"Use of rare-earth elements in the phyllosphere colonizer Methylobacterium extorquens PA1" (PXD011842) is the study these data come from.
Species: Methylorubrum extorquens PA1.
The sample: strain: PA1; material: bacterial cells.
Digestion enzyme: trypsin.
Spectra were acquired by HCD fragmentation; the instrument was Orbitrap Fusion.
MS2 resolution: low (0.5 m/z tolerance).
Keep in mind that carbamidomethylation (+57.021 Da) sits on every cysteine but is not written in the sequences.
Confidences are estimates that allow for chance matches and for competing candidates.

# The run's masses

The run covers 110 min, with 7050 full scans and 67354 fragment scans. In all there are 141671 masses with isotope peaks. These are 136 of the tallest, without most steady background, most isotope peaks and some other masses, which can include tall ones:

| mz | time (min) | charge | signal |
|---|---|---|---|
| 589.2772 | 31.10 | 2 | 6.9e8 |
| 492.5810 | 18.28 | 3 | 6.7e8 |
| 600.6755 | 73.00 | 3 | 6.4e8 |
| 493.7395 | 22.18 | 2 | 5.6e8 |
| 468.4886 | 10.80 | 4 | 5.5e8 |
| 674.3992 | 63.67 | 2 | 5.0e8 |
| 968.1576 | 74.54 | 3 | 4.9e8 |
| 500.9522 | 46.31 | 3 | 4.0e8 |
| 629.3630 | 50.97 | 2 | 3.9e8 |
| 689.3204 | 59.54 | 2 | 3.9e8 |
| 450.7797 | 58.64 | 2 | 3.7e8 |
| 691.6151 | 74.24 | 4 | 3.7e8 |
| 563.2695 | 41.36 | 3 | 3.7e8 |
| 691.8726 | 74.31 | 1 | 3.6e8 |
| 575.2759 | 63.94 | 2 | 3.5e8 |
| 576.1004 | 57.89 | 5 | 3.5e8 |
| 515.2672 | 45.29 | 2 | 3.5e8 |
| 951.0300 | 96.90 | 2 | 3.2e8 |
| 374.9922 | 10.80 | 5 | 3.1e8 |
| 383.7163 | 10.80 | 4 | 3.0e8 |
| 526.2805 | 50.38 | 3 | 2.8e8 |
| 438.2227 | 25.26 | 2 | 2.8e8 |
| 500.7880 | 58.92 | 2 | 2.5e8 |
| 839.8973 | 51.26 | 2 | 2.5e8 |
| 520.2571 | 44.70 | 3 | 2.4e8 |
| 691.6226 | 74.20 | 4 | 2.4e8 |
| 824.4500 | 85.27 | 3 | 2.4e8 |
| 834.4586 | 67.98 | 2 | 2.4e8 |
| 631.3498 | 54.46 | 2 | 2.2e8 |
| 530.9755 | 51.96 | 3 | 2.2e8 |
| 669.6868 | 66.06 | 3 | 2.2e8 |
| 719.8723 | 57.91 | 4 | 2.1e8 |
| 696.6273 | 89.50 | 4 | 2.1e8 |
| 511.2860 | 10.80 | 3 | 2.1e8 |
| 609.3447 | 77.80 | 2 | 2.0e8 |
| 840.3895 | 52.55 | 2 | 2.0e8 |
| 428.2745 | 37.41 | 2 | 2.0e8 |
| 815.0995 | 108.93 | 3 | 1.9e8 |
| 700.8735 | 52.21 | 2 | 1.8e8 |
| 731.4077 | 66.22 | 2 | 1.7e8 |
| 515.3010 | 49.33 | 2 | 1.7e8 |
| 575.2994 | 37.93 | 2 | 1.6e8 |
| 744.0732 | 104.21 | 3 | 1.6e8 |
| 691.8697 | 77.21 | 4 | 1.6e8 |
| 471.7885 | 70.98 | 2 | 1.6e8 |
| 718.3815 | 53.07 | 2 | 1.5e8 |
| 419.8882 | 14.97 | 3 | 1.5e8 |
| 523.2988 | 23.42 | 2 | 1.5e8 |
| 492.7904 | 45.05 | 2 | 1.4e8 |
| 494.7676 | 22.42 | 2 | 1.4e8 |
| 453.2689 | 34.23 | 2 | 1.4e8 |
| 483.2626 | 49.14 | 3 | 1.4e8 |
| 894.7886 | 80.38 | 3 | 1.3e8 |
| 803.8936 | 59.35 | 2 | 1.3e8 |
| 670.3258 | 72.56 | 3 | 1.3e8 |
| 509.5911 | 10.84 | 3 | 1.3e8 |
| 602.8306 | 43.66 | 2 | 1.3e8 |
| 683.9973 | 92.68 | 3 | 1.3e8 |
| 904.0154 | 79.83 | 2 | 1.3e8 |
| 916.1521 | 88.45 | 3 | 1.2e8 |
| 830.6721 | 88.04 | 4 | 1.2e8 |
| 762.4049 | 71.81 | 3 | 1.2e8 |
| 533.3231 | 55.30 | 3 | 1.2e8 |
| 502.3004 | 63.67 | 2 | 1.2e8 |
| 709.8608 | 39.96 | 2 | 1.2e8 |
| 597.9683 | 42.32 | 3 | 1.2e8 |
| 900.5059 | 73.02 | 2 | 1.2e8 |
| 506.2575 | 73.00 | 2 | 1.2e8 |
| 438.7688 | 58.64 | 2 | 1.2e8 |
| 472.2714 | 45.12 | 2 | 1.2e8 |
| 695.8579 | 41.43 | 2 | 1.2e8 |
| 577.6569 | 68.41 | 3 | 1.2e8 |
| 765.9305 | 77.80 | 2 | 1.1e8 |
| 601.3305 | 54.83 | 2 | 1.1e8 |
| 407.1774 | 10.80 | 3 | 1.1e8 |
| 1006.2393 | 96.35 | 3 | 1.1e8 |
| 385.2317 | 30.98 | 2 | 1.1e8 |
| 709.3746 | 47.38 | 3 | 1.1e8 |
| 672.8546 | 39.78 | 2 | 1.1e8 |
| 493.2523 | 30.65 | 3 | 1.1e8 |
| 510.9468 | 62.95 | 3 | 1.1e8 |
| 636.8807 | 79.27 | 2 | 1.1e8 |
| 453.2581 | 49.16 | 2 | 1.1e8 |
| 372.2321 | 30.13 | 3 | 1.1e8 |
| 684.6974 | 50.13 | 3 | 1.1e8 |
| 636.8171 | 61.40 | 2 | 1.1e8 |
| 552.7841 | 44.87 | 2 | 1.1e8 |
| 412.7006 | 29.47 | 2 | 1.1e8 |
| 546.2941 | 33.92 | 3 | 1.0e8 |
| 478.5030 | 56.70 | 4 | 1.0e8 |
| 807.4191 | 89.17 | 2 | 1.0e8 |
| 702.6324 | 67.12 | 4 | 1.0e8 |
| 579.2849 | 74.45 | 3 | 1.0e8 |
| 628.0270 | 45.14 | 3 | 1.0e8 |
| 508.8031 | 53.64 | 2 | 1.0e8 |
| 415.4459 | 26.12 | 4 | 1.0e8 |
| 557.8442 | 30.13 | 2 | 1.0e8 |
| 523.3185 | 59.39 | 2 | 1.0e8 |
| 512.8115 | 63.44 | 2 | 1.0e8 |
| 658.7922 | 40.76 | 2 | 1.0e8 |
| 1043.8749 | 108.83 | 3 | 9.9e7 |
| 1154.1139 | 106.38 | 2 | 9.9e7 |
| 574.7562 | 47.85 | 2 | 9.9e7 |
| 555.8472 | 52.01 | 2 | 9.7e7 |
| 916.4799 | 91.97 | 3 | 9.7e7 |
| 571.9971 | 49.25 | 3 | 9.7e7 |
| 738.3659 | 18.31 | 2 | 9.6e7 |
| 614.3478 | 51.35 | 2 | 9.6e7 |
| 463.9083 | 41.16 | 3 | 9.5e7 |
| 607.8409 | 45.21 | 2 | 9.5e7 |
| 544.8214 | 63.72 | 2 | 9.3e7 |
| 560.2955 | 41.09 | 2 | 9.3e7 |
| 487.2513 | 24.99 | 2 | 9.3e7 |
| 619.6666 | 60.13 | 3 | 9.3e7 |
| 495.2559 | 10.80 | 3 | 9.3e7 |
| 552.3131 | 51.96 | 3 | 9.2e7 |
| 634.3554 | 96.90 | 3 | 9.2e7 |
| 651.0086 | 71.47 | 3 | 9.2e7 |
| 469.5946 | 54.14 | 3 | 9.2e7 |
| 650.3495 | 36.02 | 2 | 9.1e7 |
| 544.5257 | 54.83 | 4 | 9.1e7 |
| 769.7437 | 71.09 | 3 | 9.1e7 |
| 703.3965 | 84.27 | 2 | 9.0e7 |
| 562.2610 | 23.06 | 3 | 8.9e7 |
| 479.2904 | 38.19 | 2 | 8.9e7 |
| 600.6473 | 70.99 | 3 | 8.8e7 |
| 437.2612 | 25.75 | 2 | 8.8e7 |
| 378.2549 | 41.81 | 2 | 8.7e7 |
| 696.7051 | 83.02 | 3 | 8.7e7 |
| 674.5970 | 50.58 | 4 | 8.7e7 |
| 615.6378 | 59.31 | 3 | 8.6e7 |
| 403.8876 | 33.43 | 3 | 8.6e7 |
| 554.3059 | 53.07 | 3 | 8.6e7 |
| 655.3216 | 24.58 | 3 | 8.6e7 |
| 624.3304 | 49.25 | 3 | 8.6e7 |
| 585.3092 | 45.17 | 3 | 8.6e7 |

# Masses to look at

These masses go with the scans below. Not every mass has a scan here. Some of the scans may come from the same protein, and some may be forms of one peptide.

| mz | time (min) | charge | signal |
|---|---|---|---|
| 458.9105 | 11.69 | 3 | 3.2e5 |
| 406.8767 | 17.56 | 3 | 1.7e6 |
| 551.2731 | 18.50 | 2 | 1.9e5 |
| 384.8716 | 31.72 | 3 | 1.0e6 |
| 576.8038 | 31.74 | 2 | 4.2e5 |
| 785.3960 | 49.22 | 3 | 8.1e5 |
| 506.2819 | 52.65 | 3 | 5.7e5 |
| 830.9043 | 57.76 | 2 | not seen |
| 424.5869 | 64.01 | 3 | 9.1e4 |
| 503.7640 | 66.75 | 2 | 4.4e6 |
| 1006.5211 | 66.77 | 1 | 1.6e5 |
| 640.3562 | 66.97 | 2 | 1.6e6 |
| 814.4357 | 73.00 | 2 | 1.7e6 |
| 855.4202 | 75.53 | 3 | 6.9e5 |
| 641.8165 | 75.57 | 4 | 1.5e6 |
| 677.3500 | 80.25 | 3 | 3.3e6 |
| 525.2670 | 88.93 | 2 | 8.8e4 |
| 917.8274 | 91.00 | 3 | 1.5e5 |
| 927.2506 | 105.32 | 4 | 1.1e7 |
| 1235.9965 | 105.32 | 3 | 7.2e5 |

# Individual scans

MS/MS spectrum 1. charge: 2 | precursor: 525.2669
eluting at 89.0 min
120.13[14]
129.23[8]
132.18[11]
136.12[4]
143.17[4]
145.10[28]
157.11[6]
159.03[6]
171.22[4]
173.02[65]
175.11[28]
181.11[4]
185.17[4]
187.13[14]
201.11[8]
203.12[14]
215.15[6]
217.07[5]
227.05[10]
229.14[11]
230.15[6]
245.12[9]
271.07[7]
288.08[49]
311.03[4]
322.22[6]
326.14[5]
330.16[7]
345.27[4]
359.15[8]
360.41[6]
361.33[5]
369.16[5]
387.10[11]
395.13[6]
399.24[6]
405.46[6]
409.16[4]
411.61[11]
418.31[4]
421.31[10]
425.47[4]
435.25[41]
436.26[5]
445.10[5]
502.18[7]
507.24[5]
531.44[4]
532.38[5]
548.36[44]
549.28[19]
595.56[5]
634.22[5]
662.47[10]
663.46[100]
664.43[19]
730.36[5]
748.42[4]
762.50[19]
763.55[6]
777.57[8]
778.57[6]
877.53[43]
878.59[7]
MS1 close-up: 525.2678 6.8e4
Assignment: (+43.01)-EDVDLFLR [0.90]
What each peak is: 120.13 (imm. F); 145.10 (a1); 157.11 (y1-H2O); 173.02 (b1); 175.11 (y1); 288.08 (b2); 359.15 (a3); 369.16 (b3-H2O); 387.10 (b3); 418.31 (y3-NH3); 435.25 (y3); 436.26 (y3 isotope); 502.18 (b4); 548.36 (y4); 549.28 (y4 isotope); 663.46 (y5); 664.43 (y5 isotope); 762.50 (y6); 763.55 (y6 isotope); 877.53 (y7); 878.59 (y7 isotope)

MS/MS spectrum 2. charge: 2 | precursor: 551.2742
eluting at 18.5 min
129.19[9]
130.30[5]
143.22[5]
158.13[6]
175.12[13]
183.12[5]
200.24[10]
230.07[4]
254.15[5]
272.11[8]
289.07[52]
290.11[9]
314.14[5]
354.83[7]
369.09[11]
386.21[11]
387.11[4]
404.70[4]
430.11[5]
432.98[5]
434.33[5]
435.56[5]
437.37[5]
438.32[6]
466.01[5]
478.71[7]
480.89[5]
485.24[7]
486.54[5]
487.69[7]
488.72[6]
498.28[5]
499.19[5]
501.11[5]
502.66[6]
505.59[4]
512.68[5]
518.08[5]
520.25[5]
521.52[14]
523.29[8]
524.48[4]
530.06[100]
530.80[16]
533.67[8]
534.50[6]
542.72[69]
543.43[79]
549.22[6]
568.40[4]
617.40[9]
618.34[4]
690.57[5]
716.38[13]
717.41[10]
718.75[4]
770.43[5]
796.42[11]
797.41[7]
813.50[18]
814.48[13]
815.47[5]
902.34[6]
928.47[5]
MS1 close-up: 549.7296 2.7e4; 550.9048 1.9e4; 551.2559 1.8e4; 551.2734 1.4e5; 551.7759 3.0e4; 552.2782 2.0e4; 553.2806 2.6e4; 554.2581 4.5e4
Assignment: (+43.01)-RADVVNDGGR [0.85]
What each peak is: 158.13 (y1-NH3); 175.12 (y1); 200.24 (b1); 254.15 (b2-NH3); 272.11 (y3-NH3); 289.07 (y3); 369.09 (b3-NH3); 386.21 (b3); 485.24 (b4); 542.72 (precursor-H2O^2+); 617.40 (y6); 618.34 (y6 isotope); 716.38 (y7); 796.42 (b7-NH3); 797.41 (b7-NH3 isotope); 813.50 (b7); 902.34 (y9)

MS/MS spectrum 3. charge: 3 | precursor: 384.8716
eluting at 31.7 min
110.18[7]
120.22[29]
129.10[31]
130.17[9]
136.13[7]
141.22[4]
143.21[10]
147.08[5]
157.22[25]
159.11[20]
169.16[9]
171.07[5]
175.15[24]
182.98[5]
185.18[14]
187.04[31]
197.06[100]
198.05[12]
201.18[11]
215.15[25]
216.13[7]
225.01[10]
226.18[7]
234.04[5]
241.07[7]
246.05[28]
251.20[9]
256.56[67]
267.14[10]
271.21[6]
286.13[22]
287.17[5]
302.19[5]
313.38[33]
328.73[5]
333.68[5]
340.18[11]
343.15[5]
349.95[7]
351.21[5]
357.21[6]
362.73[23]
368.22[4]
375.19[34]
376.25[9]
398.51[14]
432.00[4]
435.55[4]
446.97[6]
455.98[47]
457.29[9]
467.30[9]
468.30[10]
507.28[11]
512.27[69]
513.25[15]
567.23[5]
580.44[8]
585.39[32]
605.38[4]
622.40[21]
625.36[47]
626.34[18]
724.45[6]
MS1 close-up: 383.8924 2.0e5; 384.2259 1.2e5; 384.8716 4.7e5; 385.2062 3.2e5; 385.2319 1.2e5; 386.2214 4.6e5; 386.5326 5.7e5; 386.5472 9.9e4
Assignment: EIDAVIHEAR [0.99]
What each peak is: 110.18 (imm. H); 157.22 (y1-H2O); 175.15 (y1); 215.15 (a2); 246.05 (y2); 256.56 (y4^2+); 313.38 (y5^2+); 340.18 (b3-H2O); 357.21 (y3-H2O); 362.73 (y6^2+); 375.19 (y3); 376.25 (y3 isotope); 398.51 (y7^2+); 455.98 (y8^2+); 512.27 (y4); 513.25 (y4 isotope); 625.36 (y5); 626.34 (y5 isotope); 724.45 (y6)

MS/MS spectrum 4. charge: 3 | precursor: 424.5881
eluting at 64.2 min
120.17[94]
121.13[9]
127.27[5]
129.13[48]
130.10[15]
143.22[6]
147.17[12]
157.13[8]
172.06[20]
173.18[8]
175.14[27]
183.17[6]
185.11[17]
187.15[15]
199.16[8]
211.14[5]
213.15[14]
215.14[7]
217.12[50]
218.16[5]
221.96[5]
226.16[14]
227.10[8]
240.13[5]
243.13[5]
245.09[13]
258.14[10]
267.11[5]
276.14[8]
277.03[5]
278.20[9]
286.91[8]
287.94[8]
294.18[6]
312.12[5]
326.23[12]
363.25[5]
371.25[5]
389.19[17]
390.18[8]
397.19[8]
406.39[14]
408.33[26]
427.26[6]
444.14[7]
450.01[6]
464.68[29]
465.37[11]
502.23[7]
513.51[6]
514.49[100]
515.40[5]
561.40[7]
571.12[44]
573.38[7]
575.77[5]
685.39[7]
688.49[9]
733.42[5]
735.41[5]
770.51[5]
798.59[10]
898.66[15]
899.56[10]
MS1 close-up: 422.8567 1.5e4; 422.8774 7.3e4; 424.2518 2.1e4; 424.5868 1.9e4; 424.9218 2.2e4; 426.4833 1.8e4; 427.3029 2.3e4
Assignment: MLVLLEEIRR [0.99]
What each peak is: 175.14 (y1); 217.12 (a2); 245.09 (b2); 326.23 (b3-H2O); 408.33 (y6^2+); 427.26 (y3-NH3); 464.68 (y7^2+); 514.49 (y8^2+); 571.12 (y9^2+); 573.38 (y4)

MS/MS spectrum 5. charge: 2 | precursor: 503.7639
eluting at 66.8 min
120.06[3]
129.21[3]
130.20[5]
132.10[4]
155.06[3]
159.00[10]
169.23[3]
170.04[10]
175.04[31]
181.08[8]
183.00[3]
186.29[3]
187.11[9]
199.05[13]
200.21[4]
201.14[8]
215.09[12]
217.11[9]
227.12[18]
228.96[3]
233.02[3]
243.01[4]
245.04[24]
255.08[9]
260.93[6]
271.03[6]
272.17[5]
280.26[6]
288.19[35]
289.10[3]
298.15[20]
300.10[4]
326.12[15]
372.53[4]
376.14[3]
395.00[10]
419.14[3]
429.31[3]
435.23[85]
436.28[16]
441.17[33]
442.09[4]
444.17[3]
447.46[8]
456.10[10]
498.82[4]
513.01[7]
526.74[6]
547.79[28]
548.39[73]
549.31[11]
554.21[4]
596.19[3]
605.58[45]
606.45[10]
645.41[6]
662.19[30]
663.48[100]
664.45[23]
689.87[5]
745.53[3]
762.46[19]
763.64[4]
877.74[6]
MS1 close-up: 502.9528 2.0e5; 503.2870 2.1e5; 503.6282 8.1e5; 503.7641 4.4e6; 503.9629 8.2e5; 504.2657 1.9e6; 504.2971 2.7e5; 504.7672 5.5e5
Relative to scan 1, this peptide measures about 43.01 Da lighter. Shared peaks include that scan's y1, y3, y4, y5 and y6. Shifted by that mass: scan 1's b2 to 245.04.
Assignment: EDVDLFLR [0.99]
What each peak is: 120.06 (imm. F); 175.04 (y1); 217.11 (a2); 227.12 (b2-H2O); 245.04 (b2); 288.19 (y2); 326.12 (b3-H2O); 435.23 (y3); 436.28 (y3 isotope); 441.17 (b4-H2O); 442.09 (b4-H2O isotope); 548.39 (y4); 549.31 (y4 isotope); 554.21 (b5-H2O); 645.41 (y5-H2O); 663.48 (y5); 664.45 (y5 isotope); 762.46 (y6); 763.64 (y6 isotope)

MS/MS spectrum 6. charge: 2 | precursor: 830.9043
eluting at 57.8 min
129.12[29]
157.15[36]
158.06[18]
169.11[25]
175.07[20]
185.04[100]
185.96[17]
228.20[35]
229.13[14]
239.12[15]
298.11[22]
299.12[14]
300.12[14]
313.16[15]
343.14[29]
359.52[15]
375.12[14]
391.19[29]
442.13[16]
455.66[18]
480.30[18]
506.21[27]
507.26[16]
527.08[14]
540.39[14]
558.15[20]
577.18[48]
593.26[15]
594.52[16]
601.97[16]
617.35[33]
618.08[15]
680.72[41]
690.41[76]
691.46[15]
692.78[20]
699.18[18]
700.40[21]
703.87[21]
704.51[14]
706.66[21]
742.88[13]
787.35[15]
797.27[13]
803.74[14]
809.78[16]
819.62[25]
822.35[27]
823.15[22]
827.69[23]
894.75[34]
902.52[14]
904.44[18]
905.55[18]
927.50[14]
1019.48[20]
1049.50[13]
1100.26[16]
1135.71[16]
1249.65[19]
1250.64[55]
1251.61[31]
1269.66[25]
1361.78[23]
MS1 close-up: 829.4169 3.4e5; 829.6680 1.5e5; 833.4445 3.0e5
Assignment: ALVQDDDTILADSER [0.99]
What each peak is: 157.15 (a2); 175.07 (y1); 185.04 (b2); 391.19 (y3); 506.21 (y4); 527.08 (b5); 577.18 (y5); 690.41 (y6); 691.46 (y6 isotope); 904.44 (y8); 1019.48 (y9); 1249.65 (y11)

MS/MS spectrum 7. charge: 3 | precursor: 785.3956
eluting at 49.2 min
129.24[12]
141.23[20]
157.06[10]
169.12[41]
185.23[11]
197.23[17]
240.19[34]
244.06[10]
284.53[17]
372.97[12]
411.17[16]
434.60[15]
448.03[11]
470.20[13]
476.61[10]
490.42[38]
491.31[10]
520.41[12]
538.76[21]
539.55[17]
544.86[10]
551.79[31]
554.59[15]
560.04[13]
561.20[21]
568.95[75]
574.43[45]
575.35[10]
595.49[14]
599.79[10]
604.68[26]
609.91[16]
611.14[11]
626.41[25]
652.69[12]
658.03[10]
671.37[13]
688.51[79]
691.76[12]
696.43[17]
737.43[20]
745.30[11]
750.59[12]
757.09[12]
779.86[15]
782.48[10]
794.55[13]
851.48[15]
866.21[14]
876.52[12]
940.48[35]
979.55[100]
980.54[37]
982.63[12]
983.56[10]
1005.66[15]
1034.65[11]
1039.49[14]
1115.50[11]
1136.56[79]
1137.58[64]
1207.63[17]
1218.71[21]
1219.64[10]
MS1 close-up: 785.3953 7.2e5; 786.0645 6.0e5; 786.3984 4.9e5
Assignment: IAERVPAGGQPAAPVDETFDASR [0.99]
What each peak is: 185.23 (b2); 490.42 (b10^2+); 520.41 (y9^2+); 538.76 (b11^2+); 568.95 (y10^2+); 574.43 (b12^2+); 595.49 (y11-H2O^2+ or y5); 609.91 (b13^2+); 688.51 (y13^2+); 696.43 (y6); 737.43 (b7); 794.55 (b8); 851.48 (b9); 940.48 (y8); 979.55 (b10); 980.54 (b10 isotope); 1039.49 (y9); 1136.56 (y10); 1137.58 (y10 isotope); 1207.63 (y11); 1218.71 (b13); 1219.64 (b13 isotope)

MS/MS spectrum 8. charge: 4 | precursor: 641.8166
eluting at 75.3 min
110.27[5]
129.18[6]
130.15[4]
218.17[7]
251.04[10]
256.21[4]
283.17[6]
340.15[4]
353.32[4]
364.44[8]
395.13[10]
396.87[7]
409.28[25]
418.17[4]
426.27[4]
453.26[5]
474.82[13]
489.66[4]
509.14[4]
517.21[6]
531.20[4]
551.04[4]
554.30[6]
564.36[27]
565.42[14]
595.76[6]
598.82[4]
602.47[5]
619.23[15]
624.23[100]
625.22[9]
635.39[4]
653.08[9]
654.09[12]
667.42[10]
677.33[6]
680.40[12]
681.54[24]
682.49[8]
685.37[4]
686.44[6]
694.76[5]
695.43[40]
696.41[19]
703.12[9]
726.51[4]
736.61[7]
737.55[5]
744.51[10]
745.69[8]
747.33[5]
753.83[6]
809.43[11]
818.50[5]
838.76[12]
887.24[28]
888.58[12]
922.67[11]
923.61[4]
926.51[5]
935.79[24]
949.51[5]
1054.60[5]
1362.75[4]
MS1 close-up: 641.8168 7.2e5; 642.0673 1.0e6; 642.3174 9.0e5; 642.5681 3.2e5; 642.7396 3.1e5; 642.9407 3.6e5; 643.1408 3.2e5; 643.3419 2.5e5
Assignment: HLLEAMPPWQGGGHMIEDVTFAK [0.99]
What each peak is: 129.18 (y1-H2O); 218.17 (y2); 396.87 (b7^2+); 564.36 (b5); 565.42 (y5); 602.47 (b10^2+); 624.23 (y11^2+ or y17^3+); 653.08 (y12^2+); 667.42 (a6 or b18^3+); 677.33 (b6-H2O); 680.40 (y6); 681.54 (y13^2+); 695.43 (b6); 696.41 (b6 isotope); 809.43 (y7); 838.76 (y15^2+); 887.24 (y16^2+); 922.67 (y8); 923.61 (y8 isotope); 926.51 (y17-H2O^2+); 935.79 (y17^2+)

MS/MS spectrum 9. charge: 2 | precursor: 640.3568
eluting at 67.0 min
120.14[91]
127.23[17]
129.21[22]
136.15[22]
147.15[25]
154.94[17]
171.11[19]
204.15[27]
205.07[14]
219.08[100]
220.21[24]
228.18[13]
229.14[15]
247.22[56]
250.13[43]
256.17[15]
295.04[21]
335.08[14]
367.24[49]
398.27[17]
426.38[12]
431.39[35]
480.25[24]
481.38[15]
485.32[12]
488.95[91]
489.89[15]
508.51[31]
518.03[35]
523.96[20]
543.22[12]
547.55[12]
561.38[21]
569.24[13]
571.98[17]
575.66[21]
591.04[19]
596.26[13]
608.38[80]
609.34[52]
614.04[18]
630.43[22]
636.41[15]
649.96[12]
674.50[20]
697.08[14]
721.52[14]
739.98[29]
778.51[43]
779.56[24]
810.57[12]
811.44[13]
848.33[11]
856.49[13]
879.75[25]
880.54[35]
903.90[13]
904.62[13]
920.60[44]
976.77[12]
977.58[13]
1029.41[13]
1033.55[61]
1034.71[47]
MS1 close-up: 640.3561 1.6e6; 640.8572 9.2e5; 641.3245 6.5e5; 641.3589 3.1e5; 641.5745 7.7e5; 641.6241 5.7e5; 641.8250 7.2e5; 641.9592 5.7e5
Assignment: VFGPTGIGALYGK [0.99]
What each peak is: 120.14 (imm. F); 129.21 (y1-H2O); 136.15 (imm. Y); 147.15 (y1); 204.15 (y2); 219.08 (a2); 229.14 (b2-H2O); 247.22 (b2); 367.24 (y3); 480.25 (y4); 488.95 (y10^2+); 591.04 (y12^2+); 608.38 (y6); 721.52 (y7); 778.51 (y8); 779.56 (y8 isotope); 1033.55 (y11); 1034.71 (y11 isotope)

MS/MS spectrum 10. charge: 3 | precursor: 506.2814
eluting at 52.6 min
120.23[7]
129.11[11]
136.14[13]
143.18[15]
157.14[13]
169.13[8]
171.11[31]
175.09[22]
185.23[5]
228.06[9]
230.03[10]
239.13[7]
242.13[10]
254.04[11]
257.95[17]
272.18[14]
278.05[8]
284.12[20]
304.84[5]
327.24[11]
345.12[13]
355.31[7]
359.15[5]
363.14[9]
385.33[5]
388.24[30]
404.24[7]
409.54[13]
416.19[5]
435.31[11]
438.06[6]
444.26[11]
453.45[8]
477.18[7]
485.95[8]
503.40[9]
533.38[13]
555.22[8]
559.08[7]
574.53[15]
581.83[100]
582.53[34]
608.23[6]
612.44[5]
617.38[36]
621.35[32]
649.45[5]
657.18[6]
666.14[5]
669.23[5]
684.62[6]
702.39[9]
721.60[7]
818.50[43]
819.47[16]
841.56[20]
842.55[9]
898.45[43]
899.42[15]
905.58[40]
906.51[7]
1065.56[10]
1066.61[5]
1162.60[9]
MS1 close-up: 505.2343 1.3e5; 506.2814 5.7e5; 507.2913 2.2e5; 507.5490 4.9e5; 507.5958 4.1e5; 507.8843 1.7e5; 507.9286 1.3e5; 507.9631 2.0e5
Assignment: IGLAPCSPFAVTKR [0.99]
What each peak is: 120.23 (imm. F); 157.14 (y1-H2O); 171.11 (b2); 175.09 (y1); 284.12 (b3); 327.24 (a4); 355.31 (b4); 388.24 (y10^3+); 404.24 (y3); 453.45 (y8^2+); 503.40 (y4); 533.38 (y9^2+); 581.83 (y10^2+); 612.44 (b6); 617.38 (y11^2+); 702.39 (y13^2+); 818.50 (y7); 819.47 (y7 isotope); 905.58 (y8); 906.51 (y8 isotope); 1065.56 (y9); 1066.61 (y9 isotope); 1162.60 (y10)

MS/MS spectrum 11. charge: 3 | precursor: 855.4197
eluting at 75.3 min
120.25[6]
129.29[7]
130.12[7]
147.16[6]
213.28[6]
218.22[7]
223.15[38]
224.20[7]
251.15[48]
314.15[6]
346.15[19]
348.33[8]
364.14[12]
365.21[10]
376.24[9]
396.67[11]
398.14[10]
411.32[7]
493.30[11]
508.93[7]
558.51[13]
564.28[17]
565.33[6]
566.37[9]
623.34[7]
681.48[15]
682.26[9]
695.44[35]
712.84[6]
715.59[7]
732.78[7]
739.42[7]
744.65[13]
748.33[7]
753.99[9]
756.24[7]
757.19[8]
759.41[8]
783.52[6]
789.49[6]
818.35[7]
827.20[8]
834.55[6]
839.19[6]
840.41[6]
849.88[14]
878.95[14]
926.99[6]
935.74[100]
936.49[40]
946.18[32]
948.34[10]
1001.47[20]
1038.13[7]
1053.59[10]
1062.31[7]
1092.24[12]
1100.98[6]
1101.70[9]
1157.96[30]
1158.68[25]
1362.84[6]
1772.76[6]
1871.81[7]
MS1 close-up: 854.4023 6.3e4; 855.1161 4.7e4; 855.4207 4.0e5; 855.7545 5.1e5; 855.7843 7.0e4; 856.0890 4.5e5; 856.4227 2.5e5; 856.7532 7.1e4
Same neutral mass as scan 8, at another charge and at about the same time. Shared peaks include scan 8's b5, b6, b7^2+, y2, y13^2+ and y17^2+.
Assignment: HLLEAMPPWQGGGHMIEDVTFAK [0.99]
What each peak is: 120.25 (imm. F); 147.16 (y1); 218.22 (y2); 223.15 (a2); 251.15 (b2); 346.15 (b3-H2O); 348.33 (b6^2+); 364.14 (b3); 365.21 (y3); 396.67 (b7^2+); 493.30 (b4); 564.28 (b5); 681.48 (y13^2+); 695.44 (b6); 756.24 (b14^2+); 935.74 (y17^2+); 1001.47 (y18^2+); 1053.59 (y9); 1092.24 (y20-H2O^2+ or b20-NH3^2+); 1157.96 (y21^2+); 1772.76 (y16)

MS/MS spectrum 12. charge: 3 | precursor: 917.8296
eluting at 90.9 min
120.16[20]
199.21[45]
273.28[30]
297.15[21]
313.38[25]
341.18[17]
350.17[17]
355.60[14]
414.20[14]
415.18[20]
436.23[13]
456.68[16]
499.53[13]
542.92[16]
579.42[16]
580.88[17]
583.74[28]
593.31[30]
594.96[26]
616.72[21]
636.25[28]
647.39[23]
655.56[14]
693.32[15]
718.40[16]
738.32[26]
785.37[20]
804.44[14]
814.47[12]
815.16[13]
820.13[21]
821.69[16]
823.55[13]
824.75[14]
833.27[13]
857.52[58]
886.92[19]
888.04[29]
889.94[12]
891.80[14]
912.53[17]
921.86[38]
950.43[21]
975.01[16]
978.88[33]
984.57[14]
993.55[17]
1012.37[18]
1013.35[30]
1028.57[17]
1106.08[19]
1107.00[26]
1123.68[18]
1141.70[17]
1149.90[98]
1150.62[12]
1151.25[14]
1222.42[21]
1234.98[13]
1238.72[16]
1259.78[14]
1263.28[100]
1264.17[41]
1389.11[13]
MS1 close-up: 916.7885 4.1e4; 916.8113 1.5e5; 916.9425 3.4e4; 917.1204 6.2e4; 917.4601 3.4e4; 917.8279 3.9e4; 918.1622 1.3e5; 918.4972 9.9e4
Assignment: IIGGLSNAALEAVEDRN(+0.98)GLAVAEQALR [0.80]
What each peak is: 199.21 (a2); 341.18 (b4); 436.23 (b5-H2O); 655.56 (b7); 718.40 (b15-H2O^2+); 821.69 (y15^2+); 823.55 (y24^3+); 857.52 (y8); 891.80 (b18^2+); 921.86 (y17^2+); 1013.35 (y19^2+); 1106.08 (y21^2+); 1149.90 (y22^2+); 1234.98 (y24^2+); 1263.28 (y25^2+)

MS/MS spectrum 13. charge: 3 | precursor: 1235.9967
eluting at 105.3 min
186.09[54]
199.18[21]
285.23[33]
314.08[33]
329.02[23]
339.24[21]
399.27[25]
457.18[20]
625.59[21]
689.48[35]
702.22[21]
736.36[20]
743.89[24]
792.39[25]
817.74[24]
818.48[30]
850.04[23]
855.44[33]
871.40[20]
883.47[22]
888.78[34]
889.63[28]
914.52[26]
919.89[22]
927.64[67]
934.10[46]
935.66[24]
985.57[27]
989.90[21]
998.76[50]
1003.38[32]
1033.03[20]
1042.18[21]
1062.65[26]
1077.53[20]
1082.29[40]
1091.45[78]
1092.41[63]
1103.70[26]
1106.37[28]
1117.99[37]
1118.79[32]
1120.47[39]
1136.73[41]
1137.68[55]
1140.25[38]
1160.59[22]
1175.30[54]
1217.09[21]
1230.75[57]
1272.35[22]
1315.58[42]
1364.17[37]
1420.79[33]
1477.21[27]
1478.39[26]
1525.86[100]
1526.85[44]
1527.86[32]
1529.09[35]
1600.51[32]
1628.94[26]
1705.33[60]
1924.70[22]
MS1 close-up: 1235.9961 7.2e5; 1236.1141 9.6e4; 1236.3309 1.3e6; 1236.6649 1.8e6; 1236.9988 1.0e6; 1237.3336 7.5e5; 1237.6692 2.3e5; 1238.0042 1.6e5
Assignment: ANIGPGDEIIVSTIEHHANIVPWQLLAQATGATIR [0.90]
What each peak is: 186.09 (b2); 339.24 (b4-NH3); 689.48 (y7); 736.36 (b8-H2O); 817.74 (y8); 871.40 (y9-NH3); 883.47 (b17-H2O^2+); 888.78 (y9); 1062.65 (b11-NH3); 1082.29 (b21-H2O^2+); 1091.45 (b21^2+); 1117.99 (y31^3+); 1136.73 (y32^3+); 1364.17 (y25^2+); 1477.21 (y27^2+); 1525.86 (y14); 1526.85 (y14 isotope); 1628.94 (b16-H2O)

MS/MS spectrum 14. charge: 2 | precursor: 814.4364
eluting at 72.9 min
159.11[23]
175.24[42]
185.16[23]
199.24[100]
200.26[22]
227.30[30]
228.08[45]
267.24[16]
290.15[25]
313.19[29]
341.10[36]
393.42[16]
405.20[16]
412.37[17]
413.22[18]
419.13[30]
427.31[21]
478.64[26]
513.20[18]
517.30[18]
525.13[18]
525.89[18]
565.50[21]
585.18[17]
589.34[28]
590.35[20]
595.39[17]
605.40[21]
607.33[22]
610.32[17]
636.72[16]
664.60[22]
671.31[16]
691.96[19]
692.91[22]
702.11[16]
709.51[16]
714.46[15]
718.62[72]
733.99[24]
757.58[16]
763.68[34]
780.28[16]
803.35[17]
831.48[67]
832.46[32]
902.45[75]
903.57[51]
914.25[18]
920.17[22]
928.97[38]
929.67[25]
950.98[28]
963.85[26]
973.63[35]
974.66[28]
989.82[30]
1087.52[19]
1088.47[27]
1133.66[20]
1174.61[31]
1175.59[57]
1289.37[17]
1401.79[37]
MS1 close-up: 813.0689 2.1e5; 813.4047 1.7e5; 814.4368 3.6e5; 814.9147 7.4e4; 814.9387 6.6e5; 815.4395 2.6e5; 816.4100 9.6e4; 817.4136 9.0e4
Assignment: IIGGLSNAALEAVEDR [0.99]
What each peak is: 175.24 (y1); 199.24 (a2); 227.30 (b2); 290.15 (y2); 313.19 (a4); 341.10 (b4); 419.13 (y3); 589.34 (y5); 709.51 (b8-NH3); 718.62 (y6); 831.48 (y7); 832.46 (y7 isotope); 902.45 (y8); 903.57 (y8 isotope); 973.63 (y9); 1087.52 (y10); 1174.61 (y11); 1401.79 (y14)

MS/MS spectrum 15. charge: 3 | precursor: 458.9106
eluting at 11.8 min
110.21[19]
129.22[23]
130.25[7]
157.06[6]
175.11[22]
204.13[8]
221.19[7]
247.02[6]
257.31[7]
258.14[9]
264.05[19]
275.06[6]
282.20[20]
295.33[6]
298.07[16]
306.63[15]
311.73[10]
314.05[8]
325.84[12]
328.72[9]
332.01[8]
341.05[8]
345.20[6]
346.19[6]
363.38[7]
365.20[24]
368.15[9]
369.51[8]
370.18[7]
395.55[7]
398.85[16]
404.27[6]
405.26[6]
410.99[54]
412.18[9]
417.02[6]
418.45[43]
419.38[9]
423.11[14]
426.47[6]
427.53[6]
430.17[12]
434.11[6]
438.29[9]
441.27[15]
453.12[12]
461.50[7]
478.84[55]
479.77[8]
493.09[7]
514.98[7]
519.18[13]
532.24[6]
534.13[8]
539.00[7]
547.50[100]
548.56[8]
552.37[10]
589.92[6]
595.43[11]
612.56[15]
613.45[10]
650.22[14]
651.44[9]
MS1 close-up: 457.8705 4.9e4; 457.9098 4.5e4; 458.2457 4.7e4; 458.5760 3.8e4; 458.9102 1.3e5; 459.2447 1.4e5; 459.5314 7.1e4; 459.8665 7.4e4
Assignment: SGHHCALPALRR [0.99]
What each peak is: 110.21 (imm. H); 175.11 (y1); 264.05 (b3-H2O); 282.20 (b3); 325.84 (b6^2+); 363.38 (y6^2+); 398.85 (y7^2+); 410.99 (y10^3+); 453.12 (precursor-H2O^3+); 478.84 (y8^2+); 547.50 (y9^2+); 595.43 (y5-NH3); 612.56 (y5); 650.22 (b6)

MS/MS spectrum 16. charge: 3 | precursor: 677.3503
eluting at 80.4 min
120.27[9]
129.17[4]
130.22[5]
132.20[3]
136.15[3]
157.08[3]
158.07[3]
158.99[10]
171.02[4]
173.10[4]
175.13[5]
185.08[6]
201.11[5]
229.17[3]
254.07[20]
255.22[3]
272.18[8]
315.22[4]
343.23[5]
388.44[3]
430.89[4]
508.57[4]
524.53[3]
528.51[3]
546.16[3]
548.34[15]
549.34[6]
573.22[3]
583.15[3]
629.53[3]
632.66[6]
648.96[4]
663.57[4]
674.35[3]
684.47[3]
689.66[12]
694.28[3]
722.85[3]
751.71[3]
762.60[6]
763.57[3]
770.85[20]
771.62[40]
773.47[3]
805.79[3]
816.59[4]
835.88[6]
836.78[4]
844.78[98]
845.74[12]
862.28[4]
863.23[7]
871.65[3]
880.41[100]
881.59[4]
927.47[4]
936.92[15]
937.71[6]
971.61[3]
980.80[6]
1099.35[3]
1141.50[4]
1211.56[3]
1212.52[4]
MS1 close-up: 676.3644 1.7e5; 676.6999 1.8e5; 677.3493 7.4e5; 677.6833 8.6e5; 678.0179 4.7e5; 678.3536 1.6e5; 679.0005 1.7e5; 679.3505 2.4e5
Assignment: ASLAFYNTREDVDLFLR [0.99]
What each peak is: 120.27 (imm. F); 136.15 (imm. Y); 157.08 (y1-H2O); 158.99 (b2); 175.13 (y1); 254.07 (b3-H2O); 272.18 (b3); 315.22 (a4); 343.23 (b4); 548.34 (y4); 549.34 (y4 isotope); 684.47 (b12^2+); 689.66 (y11^2+); 770.85 (y12^2+); 844.78 (y13^2+); 880.41 (y14^2+); 936.92 (y15^2+)

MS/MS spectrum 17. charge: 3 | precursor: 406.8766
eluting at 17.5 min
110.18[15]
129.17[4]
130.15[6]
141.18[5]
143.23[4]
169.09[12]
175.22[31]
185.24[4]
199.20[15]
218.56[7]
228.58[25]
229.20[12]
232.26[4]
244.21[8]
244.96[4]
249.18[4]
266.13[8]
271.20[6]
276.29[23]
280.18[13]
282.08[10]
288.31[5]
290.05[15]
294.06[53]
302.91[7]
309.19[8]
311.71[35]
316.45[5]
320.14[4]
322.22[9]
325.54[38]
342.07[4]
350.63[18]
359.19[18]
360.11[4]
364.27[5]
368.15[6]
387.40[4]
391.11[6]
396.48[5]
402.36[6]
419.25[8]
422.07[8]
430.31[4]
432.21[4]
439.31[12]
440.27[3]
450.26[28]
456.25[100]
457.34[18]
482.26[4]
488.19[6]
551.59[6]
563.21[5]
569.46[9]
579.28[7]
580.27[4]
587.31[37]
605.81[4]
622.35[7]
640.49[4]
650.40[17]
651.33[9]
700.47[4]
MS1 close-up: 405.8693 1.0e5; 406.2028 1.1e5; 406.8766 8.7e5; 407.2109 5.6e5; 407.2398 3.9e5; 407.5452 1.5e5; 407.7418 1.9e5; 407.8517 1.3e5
Compared with scan 15, this peptide measures about 156.10 Da lighter. Shared peaks include that scan's b3, b6, b6^2+ and y1. Shifted by that mass: that scan's y5 to 456.25 (y4 here).
Assignment: SGHHCALPALR [0.99]
What each peak is: 110.18 (imm. H); 175.22 (y1); 228.58 (y4^2+); 282.08 (b3); 288.31 (y2); 290.05 (b5^2+); 325.54 (b6^2+); 359.19 (y3); 360.11 (y3 isotope); 419.25 (b4); 439.31 (y4-NH3); 440.27 (y4-NH3 isotope); 456.25 (y4); 457.34 (y4 isotope); 569.46 (y5); 579.28 (b5); 640.49 (y6); 650.40 (b6); 651.33 (b6 isotope)

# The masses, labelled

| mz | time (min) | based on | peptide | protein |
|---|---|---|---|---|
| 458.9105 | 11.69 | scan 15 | SGHHCALPALRR | cysteine desulfurase (A0AAX3WM19) |
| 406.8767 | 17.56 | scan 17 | SGHHCALPALR | cysteine desulfurase (A0AAX3WM19) |
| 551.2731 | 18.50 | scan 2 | (+43.01)-RADVVNDGGR | gatC |
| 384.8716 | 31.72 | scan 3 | EIDAVIHEAR | PspA/IM30 family protein (A0AAX3WIU4) |
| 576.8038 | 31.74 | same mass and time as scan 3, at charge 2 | EIDAVIHEAR | PspA/IM30 family protein (A0AAX3WIU4) |
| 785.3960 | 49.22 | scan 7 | IAERVPAGGQPAAPVDETFDASR | 8-oxoguanine deaminase (A0AAX3WC25) |
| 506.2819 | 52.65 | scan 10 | IGLAPCSPFAVTKR | 8-oxoguanine deaminase (A0AAX3WC25) |
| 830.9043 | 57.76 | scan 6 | ALVQDDDTILADSER | 8-oxoguanine deaminase (A0AAX3WC25) |
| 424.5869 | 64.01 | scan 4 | MLVLLEEIRR | PspA/IM30 family protein (A0AAX3WIU4) |
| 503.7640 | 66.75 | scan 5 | EDVDLFLR | cysteine desulfurase (A0AAX3WM19) |
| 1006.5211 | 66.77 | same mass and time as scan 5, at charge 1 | EDVDLFLR | cysteine desulfurase (A0AAX3WM19) |
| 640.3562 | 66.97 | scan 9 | VFGPTGIGALYGK | cysteine desulfurase (A0AAX3WM19) |
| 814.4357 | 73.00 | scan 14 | IIGGLSNAALEAVEDR | PspA/IM30 family protein (A0AAX3WIU4) |
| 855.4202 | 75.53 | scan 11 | HLLEAMPPWQGGGHMIEDVTFAK | cysteine desulfurase (A0AAX3WM19) |
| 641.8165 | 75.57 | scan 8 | HLLEAMPPWQGGGHMIEDVTFAK | cysteine desulfurase (A0AAX3WM19) |
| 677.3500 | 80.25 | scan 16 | ASLAFYNTREDVDLFLR | cysteine desulfurase (A0AAX3WM19) |
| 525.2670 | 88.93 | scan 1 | (+43.01)-EDVDLFLR | cysteine desulfurase (A0AAX3WM19) |
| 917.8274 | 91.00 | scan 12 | IIGGLSNAALEAVEDRN(+0.98)GLAVAEQALR (uncertain) | PspA/IM30 family protein (A0AAX3WIU4), if the peptide is right |
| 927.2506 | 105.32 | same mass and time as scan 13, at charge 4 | ANIGPGDEIIVSTIEHHANIVPWQLLAQATGATIR | cysteine desulfurase (A0AAX3WM19) |
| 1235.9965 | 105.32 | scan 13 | ANIGPGDEIIVSTIEHHANIVPWQLLAQATGATIR | cysteine desulfurase (A0AAX3WM19) |

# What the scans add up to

- Scans 1, 5, 8, 9, 11, 13, 15, 16 and 17: 7 peptides of cysteine desulfurase (KEC54_06695, A0AAX3WM19, Methylorubrum extorquens). These scans cover residues 378-412, 497-509, 511-533, 630-641 and 650-666 of its 674 residues.
- Scans 3, 4 and 14: 3 peptides of PspA/IM30 family protein (KEC54_03655, A0AAX3WIU4, Methylorubrum extorquens). These scans cover residues 35-44, 176-191 and 203-212 of its 379 residues. Scan 12 may belong here too.
- Scans 6, 7 and 10: 3 peptides of 8-oxoguanine deaminase (KEC54_16810, A0AAX3WC25, Methylorubrum extorquens). These scans cover residues 35-57, 174-188 and 204-217 of its 454 residues.